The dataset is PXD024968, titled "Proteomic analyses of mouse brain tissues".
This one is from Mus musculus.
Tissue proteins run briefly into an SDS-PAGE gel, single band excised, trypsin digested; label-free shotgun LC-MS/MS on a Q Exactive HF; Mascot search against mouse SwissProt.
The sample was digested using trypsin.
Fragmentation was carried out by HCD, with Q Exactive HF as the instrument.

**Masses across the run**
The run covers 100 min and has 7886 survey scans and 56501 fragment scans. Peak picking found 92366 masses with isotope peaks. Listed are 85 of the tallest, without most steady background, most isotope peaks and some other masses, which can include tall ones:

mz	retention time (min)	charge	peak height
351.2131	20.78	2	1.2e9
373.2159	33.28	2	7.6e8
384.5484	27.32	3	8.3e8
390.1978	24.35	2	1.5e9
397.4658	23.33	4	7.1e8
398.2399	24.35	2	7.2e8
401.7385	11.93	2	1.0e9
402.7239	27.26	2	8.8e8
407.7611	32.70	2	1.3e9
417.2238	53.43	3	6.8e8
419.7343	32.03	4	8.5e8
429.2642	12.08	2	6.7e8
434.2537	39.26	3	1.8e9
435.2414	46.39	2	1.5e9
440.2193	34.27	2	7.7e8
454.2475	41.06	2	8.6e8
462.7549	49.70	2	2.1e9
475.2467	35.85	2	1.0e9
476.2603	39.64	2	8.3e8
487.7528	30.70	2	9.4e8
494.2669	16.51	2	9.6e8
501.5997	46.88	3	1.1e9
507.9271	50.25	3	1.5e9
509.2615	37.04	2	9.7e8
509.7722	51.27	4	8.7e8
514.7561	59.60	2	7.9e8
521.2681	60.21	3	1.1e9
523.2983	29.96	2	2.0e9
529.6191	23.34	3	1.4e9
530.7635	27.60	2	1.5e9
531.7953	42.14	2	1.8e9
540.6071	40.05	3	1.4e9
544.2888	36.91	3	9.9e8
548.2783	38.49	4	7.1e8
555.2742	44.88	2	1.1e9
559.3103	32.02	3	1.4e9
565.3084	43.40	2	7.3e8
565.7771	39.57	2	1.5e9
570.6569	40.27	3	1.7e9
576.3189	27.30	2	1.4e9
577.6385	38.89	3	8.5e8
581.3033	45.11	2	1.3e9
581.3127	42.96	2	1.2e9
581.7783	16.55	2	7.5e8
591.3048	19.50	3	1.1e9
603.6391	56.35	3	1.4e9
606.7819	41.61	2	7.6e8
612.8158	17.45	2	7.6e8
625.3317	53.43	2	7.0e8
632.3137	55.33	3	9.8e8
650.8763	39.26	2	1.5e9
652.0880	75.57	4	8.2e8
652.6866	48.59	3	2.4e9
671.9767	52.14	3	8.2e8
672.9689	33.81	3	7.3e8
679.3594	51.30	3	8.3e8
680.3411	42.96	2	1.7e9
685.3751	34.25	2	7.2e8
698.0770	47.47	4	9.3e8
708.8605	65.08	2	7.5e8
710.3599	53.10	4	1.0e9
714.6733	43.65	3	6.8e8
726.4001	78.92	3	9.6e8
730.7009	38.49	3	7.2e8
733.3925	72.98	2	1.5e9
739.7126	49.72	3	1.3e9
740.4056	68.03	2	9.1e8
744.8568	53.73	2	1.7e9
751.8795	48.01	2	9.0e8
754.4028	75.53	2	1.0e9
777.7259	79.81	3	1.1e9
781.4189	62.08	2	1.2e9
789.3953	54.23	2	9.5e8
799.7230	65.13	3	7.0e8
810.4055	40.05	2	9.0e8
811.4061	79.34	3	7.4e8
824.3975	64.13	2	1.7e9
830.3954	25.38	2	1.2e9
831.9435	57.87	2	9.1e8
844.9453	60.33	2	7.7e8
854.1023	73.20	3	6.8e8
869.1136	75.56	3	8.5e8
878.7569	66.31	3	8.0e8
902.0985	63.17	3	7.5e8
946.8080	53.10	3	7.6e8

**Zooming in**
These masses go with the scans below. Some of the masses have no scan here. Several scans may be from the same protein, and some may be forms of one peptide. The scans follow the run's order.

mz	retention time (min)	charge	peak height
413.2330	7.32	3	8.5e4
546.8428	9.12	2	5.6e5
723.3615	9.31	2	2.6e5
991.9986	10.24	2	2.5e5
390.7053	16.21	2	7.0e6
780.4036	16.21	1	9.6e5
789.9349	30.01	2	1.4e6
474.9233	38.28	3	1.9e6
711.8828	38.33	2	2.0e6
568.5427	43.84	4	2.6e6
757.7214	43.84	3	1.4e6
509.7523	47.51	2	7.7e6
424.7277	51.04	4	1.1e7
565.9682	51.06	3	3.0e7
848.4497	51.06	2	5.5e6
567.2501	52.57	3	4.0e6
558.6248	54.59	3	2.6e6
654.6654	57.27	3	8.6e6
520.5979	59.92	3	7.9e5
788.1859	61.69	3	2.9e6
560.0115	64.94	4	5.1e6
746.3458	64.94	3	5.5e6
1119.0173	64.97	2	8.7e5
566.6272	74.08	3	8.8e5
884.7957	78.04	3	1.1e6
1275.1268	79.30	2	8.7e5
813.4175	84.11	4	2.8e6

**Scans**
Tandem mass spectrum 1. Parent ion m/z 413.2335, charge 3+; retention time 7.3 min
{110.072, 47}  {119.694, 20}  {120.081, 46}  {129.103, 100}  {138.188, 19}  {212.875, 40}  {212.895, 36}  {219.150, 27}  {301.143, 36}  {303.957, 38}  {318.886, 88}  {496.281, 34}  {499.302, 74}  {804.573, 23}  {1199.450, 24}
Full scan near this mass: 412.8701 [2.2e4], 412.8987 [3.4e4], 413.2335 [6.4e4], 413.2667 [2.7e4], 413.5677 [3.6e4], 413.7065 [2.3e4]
Candidates:
* KVEAYFPRAR with an M+1 precursor (low, 45%)
Source protein: Sucrase-isomaltase, intestinal (Mgam, A0A571BF69), if the peptide is right
Fragment matches: 120.081: immonium F | 496.281: b8^2 | 499.302: y4

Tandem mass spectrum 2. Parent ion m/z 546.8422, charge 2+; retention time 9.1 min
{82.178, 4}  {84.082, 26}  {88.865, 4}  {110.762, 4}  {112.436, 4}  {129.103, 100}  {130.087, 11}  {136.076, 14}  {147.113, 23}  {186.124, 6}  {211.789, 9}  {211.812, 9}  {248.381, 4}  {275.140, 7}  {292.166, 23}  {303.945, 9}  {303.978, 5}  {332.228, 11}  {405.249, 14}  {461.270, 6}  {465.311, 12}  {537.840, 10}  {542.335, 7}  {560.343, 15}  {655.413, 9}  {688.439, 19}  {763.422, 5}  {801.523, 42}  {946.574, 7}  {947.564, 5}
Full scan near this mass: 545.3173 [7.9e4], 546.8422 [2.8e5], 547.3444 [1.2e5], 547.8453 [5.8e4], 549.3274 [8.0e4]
Candidates:
* KPKTYSKLK (very low, 35%)
Source protein: Chromodomain-helicase-DNA-binding protein 9 (Chd9, Q8BYH8), if the peptide is right
Fragment matches: 84.082: immonium K-17 | 129.103: y1-18 | 130.087: y1-17 | 136.076: immonium Y | 147.113: y1 | 537.840: p-18^2 | 946.574: b8 | 947.564: y8-17

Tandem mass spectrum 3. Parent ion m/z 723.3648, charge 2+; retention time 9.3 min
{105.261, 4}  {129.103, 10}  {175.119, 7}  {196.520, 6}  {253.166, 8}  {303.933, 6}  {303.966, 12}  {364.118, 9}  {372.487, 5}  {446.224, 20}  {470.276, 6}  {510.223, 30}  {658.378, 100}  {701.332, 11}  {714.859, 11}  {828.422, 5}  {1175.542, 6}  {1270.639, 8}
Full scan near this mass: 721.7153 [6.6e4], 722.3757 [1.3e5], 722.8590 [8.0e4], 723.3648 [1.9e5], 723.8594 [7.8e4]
Candidates: none found

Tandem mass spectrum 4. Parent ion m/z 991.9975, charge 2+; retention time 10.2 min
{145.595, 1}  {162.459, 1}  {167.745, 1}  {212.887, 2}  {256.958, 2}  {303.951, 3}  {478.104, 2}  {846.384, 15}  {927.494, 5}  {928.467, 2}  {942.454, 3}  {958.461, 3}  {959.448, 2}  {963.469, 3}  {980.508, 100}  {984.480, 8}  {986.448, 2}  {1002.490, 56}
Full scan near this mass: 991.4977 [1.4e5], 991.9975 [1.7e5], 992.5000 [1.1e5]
Candidates: not identified

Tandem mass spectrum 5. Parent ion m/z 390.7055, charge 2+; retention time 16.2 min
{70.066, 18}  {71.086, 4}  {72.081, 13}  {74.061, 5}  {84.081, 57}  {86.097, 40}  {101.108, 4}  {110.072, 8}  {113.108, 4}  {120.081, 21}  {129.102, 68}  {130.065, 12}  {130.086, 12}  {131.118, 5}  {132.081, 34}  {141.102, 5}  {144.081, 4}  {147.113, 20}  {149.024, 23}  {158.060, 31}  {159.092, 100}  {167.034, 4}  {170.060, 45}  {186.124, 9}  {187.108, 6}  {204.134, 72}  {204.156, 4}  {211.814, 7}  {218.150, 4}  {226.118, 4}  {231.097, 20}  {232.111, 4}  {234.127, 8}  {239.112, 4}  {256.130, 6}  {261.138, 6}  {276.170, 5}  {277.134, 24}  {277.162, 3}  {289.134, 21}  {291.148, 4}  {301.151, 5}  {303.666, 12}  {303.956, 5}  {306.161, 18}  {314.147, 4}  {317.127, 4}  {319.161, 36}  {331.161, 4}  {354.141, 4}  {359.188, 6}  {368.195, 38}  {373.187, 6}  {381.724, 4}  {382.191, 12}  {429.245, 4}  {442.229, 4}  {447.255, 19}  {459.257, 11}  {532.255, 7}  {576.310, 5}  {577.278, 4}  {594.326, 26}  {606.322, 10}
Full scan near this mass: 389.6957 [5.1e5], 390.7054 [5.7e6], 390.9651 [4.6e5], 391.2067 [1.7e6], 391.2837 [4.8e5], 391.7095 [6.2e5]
Candidates:
* WFGVSGK (very high, 98%)
Source protein: F-box and WD-40 domain protein 13 (Fbxw13, Q8BI57)
Fragment matches: 72.081: immonium V | 84.081: immonium K-17 | 101.108: immonium K | 120.081: immonium F | 129.102: y1-18 | 130.086: y1-17 | 147.113: y1 | 159.092: immonium W | 186.124: y2-18 | 187.108: y2-17 | 204.134: y2 | 301.151: GVSG internal | 306.161: a2 | 382.191: p-17^2 | 429.245: y5-18 | 447.255: y5 | 576.310: y6-18 | 577.278: b5 | 594.326: y6

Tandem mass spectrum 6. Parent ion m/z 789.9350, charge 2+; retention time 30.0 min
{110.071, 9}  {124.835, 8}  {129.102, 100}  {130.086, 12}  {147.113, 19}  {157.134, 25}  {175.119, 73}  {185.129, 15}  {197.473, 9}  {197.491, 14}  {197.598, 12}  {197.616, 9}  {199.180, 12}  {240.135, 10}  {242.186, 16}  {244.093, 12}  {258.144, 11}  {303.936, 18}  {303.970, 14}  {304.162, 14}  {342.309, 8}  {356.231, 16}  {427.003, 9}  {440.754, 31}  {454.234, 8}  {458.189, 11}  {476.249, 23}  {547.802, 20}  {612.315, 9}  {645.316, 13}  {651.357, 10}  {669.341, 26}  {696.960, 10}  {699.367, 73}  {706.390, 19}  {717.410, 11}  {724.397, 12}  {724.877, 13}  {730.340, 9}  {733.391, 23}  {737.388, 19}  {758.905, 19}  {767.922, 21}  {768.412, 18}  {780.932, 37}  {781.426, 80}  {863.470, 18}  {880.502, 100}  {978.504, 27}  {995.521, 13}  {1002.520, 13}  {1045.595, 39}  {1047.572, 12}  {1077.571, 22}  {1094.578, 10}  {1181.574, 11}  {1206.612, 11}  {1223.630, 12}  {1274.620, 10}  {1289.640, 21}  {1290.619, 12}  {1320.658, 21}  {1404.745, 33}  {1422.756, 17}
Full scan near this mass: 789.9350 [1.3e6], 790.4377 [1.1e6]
Candidates:
* IKNEVDSTLTFRR (very high, 99%)
Source protein: Succinate dehydrogenase [ubiquinone] iron-sulfur subunit, mitochondrial (Sdhb, Q9CQA3)
Fragment matches: 175.119: y1 | 242.186: b2 | 244.093: NE internal | 356.231: b3 | 440.754: y7^2 | 458.189: NEVD internal | 547.802: y9^2 | 612.315: y10^2 | 669.341: y11^2 | 699.367: b6 | 724.397: y12-18^2 | 724.877: y12-17^2 | 733.391: y12^2 | 780.932: p-18^2 | 781.426: p-17^2 | 863.470: y7-17 | 880.502: y7 | 978.504: y8-17 | 995.521: y8 | 1077.571: y9-17 | 1094.578: y9 | 1206.612: y10-17 | 1223.630: y10 | 1320.658: y11-17 | 1404.745: b12

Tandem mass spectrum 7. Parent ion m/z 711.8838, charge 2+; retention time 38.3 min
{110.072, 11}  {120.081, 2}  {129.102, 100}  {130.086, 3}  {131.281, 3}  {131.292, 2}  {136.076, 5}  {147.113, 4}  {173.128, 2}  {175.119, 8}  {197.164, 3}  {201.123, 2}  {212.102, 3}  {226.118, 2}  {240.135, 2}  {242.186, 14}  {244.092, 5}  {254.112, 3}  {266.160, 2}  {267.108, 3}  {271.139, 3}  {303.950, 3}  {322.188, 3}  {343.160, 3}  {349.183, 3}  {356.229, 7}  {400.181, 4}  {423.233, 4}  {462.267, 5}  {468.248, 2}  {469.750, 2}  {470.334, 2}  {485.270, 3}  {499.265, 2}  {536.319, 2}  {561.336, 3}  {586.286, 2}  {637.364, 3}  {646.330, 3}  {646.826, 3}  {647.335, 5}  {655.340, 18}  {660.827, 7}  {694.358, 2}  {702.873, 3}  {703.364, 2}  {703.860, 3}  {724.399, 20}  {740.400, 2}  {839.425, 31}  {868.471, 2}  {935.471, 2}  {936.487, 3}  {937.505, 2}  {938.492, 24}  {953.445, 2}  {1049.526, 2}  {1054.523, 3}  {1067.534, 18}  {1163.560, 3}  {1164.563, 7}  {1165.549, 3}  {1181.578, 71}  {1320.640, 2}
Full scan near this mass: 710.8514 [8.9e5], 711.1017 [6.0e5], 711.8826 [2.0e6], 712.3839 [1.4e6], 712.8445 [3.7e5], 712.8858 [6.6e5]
Relative to scan 6, this peptide measures about 156.10 Da lighter. Recurring here: scan 6's b2, b3 and y1. Moved by the same mass, divided by the ion's charge: scan 6's y7 to 724.399 (y6 here), y8 to 839.425 (y7 here), y9 to 938.492 (y8 here), y9^2 to 469.750 (y8^2 here), y10 to 1067.534 (y9 here).
Candidates:
* IKNEVDSTLTFR (very high, 99%)
Source protein: Succinate dehydrogenase [ubiquinone] iron-sulfur subunit, mitochondrial (Sdhb, Q9CQA3)
Fragment matches: 120.081: immonium F | 175.119: y1 | 242.186: b2 | 244.092: NE internal | 322.188: y2 | 343.160: NEV internal | 356.229: b3 | 423.233: y3 | 468.248: b4-17 | 469.750: y8^2 | 485.270: b4 | 536.319: y4 | 637.364: y5 | 646.330: y11-18^2 | 646.826: y11-17^2 | 655.340: y11^2 | 702.873: p-18^2 | 703.364: p-17^2 | 703.860: p-17^2 13C | 724.399: y6 | 839.425: y7 | 938.492: y8 | 1049.526: y9-18 | 1067.534: y9 | 1163.560: y10-18 | 1181.578: y10

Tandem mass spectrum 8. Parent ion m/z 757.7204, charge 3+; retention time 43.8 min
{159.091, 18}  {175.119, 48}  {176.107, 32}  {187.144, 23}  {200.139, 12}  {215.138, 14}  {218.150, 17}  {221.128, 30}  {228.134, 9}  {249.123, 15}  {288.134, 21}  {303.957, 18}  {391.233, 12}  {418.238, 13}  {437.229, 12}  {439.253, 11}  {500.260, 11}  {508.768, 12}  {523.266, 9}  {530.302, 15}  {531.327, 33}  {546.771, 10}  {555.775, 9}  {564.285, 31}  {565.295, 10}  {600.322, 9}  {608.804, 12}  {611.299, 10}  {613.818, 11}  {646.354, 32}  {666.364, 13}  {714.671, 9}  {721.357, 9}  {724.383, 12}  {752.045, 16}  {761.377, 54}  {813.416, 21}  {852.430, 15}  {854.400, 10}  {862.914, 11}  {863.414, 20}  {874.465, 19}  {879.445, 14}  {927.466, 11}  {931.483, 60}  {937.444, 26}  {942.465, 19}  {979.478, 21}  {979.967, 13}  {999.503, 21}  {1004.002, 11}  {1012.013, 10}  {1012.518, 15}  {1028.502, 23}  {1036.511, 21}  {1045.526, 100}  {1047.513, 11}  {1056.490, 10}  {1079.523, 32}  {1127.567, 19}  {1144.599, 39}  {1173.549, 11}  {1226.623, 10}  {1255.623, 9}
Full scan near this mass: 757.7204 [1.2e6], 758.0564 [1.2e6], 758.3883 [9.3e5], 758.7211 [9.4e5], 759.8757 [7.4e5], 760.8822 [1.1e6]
Candidates:
* FTGIKHEWQVNGLDDIKDR (very high, 99%)
Source protein: Cofilin-2 (Cfl2, P45591)
Fragment matches: 159.091: immonium W | 175.119: y1 | 200.139: QV-28 internal | 221.128: a2 | 228.134: QV internal | 249.123: b2 | 288.134: b3-18 | 418.238: y3 | 500.260: b8^2 | 523.266: y9^2 | 530.302: b5-17 | 531.327: y4 | 555.775: b9-17^2 | 564.285: b9^2 | 613.818: b10^2 | 646.354: y5 | 666.364: b6-18 | 721.357: y12-17^2 | 752.045: p-17^3 | 761.377: y6 | 813.416: b7 | 854.400: y14-17^2 | 862.914: y14^2 | 863.414: y14^2 13C | 874.465: y7 | 927.466: b16^2 | 931.483: y8 | 999.503: b8 | 1012.013: y17^2 | 1012.518: y17^2 13C | 1028.502: y9-17 | 1045.526: y9 | 1127.567: b9 | 1144.599: y10 | 1226.623: b10 | 1255.623: y11-17

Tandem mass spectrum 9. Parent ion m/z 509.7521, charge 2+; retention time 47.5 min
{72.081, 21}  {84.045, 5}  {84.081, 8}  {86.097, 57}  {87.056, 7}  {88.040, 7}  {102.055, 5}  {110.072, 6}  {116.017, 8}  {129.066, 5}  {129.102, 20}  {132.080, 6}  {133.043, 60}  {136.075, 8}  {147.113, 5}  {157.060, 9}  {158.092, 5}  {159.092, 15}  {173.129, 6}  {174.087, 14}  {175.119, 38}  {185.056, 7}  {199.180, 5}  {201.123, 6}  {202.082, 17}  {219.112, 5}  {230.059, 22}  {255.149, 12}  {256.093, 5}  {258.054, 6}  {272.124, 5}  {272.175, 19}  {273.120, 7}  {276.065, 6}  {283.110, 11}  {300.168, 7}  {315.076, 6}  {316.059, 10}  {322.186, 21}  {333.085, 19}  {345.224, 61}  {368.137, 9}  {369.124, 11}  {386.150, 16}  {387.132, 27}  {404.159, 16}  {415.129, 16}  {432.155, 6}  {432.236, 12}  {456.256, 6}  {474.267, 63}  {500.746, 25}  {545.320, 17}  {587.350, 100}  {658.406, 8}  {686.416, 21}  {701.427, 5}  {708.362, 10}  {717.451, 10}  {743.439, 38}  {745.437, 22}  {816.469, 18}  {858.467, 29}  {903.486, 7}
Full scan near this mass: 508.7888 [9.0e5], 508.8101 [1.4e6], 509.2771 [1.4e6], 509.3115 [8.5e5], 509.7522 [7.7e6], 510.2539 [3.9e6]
Candidates:
* C(+57.02)SPSQPSKK (high, 85%)
Source protein: DNA cross-link repair 1A protein (Dclre1a, Q9JIC3)
Fragment matches: 84.045: immonium Q-17 | 84.081: immonium K-17 | 129.102: y1-18 | 133.043: a1 | 147.113: y1 | 230.059: b2-18 | 272.124: SPS internal | 404.159: a4 | 432.155: b4 | 500.746: p-18^2 | 587.350: y5 | 858.467: y8

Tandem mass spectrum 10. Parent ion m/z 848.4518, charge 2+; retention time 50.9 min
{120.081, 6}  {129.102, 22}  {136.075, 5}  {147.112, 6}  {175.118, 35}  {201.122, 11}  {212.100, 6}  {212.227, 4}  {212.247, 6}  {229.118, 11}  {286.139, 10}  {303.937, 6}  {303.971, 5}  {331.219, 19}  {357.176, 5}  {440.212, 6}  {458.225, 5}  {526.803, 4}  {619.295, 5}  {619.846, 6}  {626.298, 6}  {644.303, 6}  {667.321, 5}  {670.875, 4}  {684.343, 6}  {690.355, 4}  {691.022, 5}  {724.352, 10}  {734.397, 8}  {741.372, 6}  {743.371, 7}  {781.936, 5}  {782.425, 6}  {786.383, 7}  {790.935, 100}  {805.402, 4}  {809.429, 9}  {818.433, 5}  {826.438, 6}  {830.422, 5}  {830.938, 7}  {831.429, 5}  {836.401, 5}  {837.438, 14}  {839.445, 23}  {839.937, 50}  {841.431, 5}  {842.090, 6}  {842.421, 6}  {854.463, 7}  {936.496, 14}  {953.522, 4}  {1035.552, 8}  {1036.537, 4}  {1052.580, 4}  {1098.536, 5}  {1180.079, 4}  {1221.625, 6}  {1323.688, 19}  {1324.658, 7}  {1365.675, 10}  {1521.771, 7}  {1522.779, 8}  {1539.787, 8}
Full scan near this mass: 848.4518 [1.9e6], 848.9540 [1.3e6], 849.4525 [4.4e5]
Candidates:
* DLGATWVVLGHSERR (very high, 99%)
Source protein: Triosephosphate isomerase (Tpi1, P17751)
Fragment matches: 175.118: y1 | 201.122: a2 | 229.118: b2 | 286.139: b3 | 331.219: y2 | 357.176: b4 | 440.212: b5-18 | 458.225: b5 | 526.803: y9^2 | 619.846: y10^2 | 626.298: b6-18 | 644.303: b6 | 667.321: y5-17 | 724.352: y6-17 | 734.397: y13^2 | 741.372: y6 | 743.371: b7 | 781.936: y14-18^2 | 782.425: y14-17^2 | 790.935: y14^2 | 837.438: y7-17 | 839.445: p-18^2 | 839.937: p-17^2 | 854.463: y7 | 936.496: y8-17 | 953.522: y8 | 1365.675: b13 | 1521.771: b14 | 1522.779: b14 13C

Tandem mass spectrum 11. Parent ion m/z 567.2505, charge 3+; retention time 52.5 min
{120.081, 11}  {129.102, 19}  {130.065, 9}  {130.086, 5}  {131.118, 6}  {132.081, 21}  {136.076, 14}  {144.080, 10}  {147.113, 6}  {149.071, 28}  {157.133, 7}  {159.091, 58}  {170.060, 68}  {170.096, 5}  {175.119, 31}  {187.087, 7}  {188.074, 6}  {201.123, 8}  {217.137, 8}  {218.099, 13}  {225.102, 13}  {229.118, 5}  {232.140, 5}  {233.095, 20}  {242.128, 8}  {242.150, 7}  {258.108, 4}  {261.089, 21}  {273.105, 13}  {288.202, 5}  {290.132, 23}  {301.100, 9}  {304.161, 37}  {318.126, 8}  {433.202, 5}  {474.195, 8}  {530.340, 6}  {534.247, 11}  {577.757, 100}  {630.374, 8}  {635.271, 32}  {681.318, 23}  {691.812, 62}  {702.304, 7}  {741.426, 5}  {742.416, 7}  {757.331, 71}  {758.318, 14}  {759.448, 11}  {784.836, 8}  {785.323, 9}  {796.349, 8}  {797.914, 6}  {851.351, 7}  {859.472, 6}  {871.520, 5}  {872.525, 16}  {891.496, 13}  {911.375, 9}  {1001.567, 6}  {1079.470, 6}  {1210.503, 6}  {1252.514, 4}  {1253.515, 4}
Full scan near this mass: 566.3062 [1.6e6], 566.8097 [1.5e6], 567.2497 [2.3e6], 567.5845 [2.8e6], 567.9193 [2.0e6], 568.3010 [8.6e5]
Candidates:
* WMIDSRDDFTEER (very high, 99%)
Source protein: Succinate dehydrogenase [ubiquinone] iron-sulfur subunit, mitochondrial (Sdhb, Q9CQA3)
Fragment matches: 120.081: immonium F | 159.091: immonium W | 175.119: y1 | 201.123: ID-28 internal | 229.118: ID internal | 290.132: a2 | 304.161: y2 | 318.126: b2 | 433.202: y3 | 474.195: DSRD internal | 534.247: y4 | 577.757: y9^2 | 635.271: y10^2 | 681.318: y5 | 691.812: y11^2 | 757.331: y12^2 | 796.349: y6 | 911.375: y7 | 1252.514: y10-17 | 1253.515: y10-17 13C

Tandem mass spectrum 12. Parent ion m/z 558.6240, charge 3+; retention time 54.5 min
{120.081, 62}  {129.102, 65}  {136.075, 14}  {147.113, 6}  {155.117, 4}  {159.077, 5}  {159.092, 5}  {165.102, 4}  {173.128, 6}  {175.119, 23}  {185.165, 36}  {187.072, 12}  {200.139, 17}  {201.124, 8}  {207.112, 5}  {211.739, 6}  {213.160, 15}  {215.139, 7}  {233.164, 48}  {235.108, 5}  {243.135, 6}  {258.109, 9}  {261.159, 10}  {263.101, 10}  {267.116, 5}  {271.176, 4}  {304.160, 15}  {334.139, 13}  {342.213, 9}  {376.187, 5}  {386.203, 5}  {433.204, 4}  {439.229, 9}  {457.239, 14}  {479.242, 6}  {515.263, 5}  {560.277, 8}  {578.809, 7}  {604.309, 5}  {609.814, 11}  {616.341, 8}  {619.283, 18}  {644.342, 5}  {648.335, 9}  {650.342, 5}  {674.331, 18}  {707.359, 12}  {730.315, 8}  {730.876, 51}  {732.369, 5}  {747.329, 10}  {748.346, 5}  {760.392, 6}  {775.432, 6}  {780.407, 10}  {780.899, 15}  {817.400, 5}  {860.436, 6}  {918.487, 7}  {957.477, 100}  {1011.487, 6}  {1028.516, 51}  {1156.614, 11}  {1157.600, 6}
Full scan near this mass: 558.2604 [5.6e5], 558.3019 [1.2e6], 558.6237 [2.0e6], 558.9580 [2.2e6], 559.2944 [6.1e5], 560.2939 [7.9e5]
Candidates:
* IFDAAKAPIQWEER (very high, 99%)
Source protein: Isocitrate dehydrogenase [NAD] subunit alpha, mitochondrial (Idh3a, Q9D6R2)
Fragment matches: 120.081: immonium F | 159.077: DA-28 internal | 159.092: immonium W | 175.119: y1 | 187.072: DA internal | 200.139: AK internal | 233.164: a2 | 235.108: FD-28 internal | 258.109: DAA internal | 261.159: b2 | 263.101: FD internal | 271.176: AAK internal | 304.160: y2 | 334.139: FDA internal | 342.213: AAKA internal | 376.187: b3 | 386.203: DAAK internal | 433.204: y3 | 479.242: y7^2 | 578.809: y9^2 | 619.283: y4 | 707.359: y12^2 | 730.315: y5-17 | 780.899: y13^2 | 957.477: y7 | 1011.487: y8-17 | 1028.516: y8 | 1156.614: y9

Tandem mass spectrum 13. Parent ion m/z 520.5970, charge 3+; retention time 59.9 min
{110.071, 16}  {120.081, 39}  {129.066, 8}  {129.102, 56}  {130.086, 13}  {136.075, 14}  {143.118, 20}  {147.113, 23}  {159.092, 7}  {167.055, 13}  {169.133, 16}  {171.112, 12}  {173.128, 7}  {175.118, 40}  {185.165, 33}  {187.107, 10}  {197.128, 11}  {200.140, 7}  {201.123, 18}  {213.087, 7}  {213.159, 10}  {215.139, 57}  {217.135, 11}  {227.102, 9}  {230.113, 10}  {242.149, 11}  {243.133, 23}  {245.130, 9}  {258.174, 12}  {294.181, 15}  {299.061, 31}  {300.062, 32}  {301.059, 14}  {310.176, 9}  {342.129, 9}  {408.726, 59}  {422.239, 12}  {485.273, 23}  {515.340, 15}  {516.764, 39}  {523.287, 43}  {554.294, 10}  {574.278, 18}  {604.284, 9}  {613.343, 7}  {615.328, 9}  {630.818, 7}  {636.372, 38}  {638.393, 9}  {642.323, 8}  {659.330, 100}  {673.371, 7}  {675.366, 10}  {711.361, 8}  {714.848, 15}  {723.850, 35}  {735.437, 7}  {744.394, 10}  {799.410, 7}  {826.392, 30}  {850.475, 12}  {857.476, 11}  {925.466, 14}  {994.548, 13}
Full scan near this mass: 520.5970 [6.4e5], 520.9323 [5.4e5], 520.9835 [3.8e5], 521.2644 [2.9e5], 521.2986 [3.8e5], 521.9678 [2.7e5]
Candidates:
* LEGLDTDWDALRR (very high, 99%)
Source protein: Spectrin beta chain, erythrocytic (Sptb, P15508)
Fragment matches: 159.092: immonium W | 175.118: y1 | 215.139: a2 | 243.133: b2 | 258.174: y4^2 | 408.726: y6^2 | 515.340: y4 | 516.764: y8^2 | 574.278: y9^2 | 613.343: y5-17 | 630.818: y10^2 | 659.330: y11^2 | 714.848: y12-18^2 | 723.850: y12^2
Probable co-eluting peptide: LKGADPEDVITGAFK, charge 3, m/z 520.95; its peaks: 147.113: y1 | 294.181: y2 | 422.239: y4 | 485.273: b5 | 523.287: y5 | 636.372: y6 | 711.361: b7 | 735.437: y7 | 826.392: b8 | 925.466: b9

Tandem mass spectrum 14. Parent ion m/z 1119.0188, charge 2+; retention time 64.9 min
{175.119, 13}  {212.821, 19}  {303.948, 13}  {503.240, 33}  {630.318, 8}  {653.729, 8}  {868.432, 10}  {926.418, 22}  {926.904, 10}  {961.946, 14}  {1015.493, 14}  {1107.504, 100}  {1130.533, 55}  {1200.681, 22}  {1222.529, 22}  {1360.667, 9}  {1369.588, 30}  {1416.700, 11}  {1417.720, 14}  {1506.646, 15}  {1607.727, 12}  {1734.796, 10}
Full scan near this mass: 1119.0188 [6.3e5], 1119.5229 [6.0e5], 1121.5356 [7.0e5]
Candidates:
* GKEAPFTHFDPSC(+57.02)LFPAC(+57.02)R (very high, 99%)
Source protein: Carbonic anhydrase 3 (Ca3, P16015)
Fragment matches: 175.119: y1 | 503.240: y4 | 630.318: b6 | 868.432: b8 | 926.418: y15^2 | 961.946: y16^2 | 1015.493: b9 | 1107.504: y9 | 1130.533: b10 | 1222.529: y10 | 1369.588: y11 | 1506.646: y12 | 1607.727: y13 | 1734.796: b15

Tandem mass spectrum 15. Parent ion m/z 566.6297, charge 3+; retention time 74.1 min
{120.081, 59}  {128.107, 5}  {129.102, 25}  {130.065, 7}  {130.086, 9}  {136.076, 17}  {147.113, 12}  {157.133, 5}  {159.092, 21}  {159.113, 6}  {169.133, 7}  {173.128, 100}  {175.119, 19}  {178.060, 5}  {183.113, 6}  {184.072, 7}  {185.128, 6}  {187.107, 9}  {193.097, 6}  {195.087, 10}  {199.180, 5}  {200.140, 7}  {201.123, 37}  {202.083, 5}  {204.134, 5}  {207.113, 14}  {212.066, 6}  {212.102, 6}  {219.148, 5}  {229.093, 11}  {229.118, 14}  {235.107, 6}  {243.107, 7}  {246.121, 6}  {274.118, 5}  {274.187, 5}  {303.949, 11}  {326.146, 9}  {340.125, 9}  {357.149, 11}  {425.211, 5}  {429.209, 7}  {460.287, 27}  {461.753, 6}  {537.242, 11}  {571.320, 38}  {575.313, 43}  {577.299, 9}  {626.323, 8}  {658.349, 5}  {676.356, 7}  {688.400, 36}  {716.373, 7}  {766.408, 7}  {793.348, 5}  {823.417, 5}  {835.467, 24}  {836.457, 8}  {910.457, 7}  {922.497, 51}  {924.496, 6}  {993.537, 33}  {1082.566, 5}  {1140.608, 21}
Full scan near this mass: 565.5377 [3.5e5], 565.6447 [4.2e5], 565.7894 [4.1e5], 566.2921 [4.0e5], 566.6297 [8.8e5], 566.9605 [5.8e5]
Candidates:
* SLNDKFASFIDK(+58.01)VR (moderate, 75%)
Source protein: Keratin, type II cytoskeletal 1 (Krt1, P04104) (or a close relative), if the peptide is right
Fragment matches: 120.081: immonium F | 173.128: a2 | 175.119: y1 | 183.113: b2-18 | 201.123: b2 | 207.113: SF-28 internal | 229.118: ID internal | 235.107: SF internal | 274.187: y2 | 460.287: y3 | 461.753: y7^2 | 575.313: y4 | 688.400: y5 | 835.467: y6 | 922.497: y7 | 993.537: y8 | 1140.608: y9

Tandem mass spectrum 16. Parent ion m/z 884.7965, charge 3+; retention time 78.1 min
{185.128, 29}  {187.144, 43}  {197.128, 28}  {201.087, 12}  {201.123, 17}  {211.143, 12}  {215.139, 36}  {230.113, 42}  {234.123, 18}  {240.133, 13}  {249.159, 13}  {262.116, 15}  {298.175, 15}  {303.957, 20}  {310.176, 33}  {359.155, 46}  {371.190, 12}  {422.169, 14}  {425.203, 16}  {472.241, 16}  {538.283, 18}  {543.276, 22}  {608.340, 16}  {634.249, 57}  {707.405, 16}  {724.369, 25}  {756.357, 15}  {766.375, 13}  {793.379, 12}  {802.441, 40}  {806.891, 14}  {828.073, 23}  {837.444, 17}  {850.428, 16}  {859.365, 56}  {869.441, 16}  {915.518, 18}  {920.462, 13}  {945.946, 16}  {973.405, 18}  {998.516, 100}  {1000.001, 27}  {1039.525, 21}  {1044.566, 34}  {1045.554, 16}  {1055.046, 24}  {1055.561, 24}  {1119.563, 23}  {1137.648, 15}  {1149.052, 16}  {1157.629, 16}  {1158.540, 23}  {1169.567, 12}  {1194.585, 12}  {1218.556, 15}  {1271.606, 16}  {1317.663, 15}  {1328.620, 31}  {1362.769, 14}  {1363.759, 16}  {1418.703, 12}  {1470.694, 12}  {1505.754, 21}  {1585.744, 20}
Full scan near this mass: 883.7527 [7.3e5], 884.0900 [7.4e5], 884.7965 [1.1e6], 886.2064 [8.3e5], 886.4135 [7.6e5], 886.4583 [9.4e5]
Candidates:
* AEINTRAKNFSTC(+57.02)LELGESLLQR with an M+2 precursor (high, 90%)
Source protein: Spectrin beta chain, erythrocytic (Sptb, P15508)
Fragment matches: 201.087: b2 | 802.441: y7 | 915.518: y8 | 998.516: b9 | 1044.566: y9 | 1157.629: y10 | 1317.663: y11 | 1418.703: y12 | 1505.754: y13

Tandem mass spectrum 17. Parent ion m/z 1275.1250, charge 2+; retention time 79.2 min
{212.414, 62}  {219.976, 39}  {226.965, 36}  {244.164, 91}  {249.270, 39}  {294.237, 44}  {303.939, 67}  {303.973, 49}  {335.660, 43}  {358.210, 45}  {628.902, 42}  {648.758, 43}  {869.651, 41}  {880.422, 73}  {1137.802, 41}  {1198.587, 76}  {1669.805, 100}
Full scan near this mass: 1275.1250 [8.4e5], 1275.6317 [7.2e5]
Candidates:
* TPGTWSHITEQIGMFSFTGLNPK (low, 60%)
Source protein: Aspartate aminotransferase, cytoplasmic (Got1, P05201), if the peptide is right
Fragment matches: 244.164: y2 | 358.210: y3 | 880.422: b8 | 1198.587: y11 | 1669.805: y15

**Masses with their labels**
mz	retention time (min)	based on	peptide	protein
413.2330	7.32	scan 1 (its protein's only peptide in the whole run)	KVEAYFPRAR with an M+1 precursor (only a guess)	Mgam, if the peptide is right (rests on one peptide)
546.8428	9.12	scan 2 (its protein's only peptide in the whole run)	KPKTYSKLK (only a guess)	Chd9, if the peptide is right (rests on one peptide)
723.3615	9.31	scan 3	unlabelled	-
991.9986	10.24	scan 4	unlabelled	-
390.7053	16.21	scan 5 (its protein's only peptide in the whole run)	WFGVSGK	Fbxw13 (rests on one peptide)
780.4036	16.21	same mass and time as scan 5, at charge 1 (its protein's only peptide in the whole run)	WFGVSGK	Fbxw13 (rests on one peptide)
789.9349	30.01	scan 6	IKNEVDSTLTFRR	Sdhb
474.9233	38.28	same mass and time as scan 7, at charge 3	IKNEVDSTLTFR	Sdhb
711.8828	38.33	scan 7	IKNEVDSTLTFR	Sdhb
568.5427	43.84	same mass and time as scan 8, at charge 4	FTGIKHEWQVNGLDDIKDR	Cfl2
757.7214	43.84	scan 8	FTGIKHEWQVNGLDDIKDR	Cfl2
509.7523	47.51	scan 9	C(+57.02)SPSQPSKK	Dclre1a
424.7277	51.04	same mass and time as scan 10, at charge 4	DLGATWVVLGHSERR	Tpi1
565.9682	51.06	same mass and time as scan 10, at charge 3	DLGATWVVLGHSERR	Tpi1
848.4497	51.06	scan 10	DLGATWVVLGHSERR	Tpi1
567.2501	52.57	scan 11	WMIDSRDDFTEER	Sdhb
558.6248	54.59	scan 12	IFDAAKAPIQWEER	Idh3a
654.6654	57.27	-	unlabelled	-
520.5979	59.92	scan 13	LEGLDTDWDALRR	Sptb
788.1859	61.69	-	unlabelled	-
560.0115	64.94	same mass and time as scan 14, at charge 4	GKEAPFTHFDPSC(+57.02)LFPAC(+57.02)R	Ca3
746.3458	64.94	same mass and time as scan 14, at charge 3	GKEAPFTHFDPSC(+57.02)LFPAC(+57.02)R	Ca3
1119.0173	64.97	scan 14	GKEAPFTHFDPSC(+57.02)LFPAC(+57.02)R	Ca3
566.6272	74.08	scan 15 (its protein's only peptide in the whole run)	SLNDKFASFIDK(+58.01)VR (uncertain)	Krt1 (or a close relative), if the peptide is right (rests on one peptide)
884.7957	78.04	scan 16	AEINTRAKNFSTC(+57.02)LELGESLLQR with an M+2 precursor	Sptb
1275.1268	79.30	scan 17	TPGTWSHITEQIGMFSFTGLNPK (uncertain)	Got1, if the peptide is right
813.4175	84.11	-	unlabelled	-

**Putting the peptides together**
- Scans 6, 7 and 11: 3 peptides of Succinate dehydrogenase [ubiquinone] iron-sulfur subunit, mitochondrial (Sdhb, Q9CQA3). These scans cover residues 81-93 and 220-232 of its 282 residues.
- Scans 13 and 16: 2 peptides of Spectrin beta chain, erythrocytic (Sptb, P15508). These scans cover residues 1135-1147 and 1941-1963 of its 2128 residues.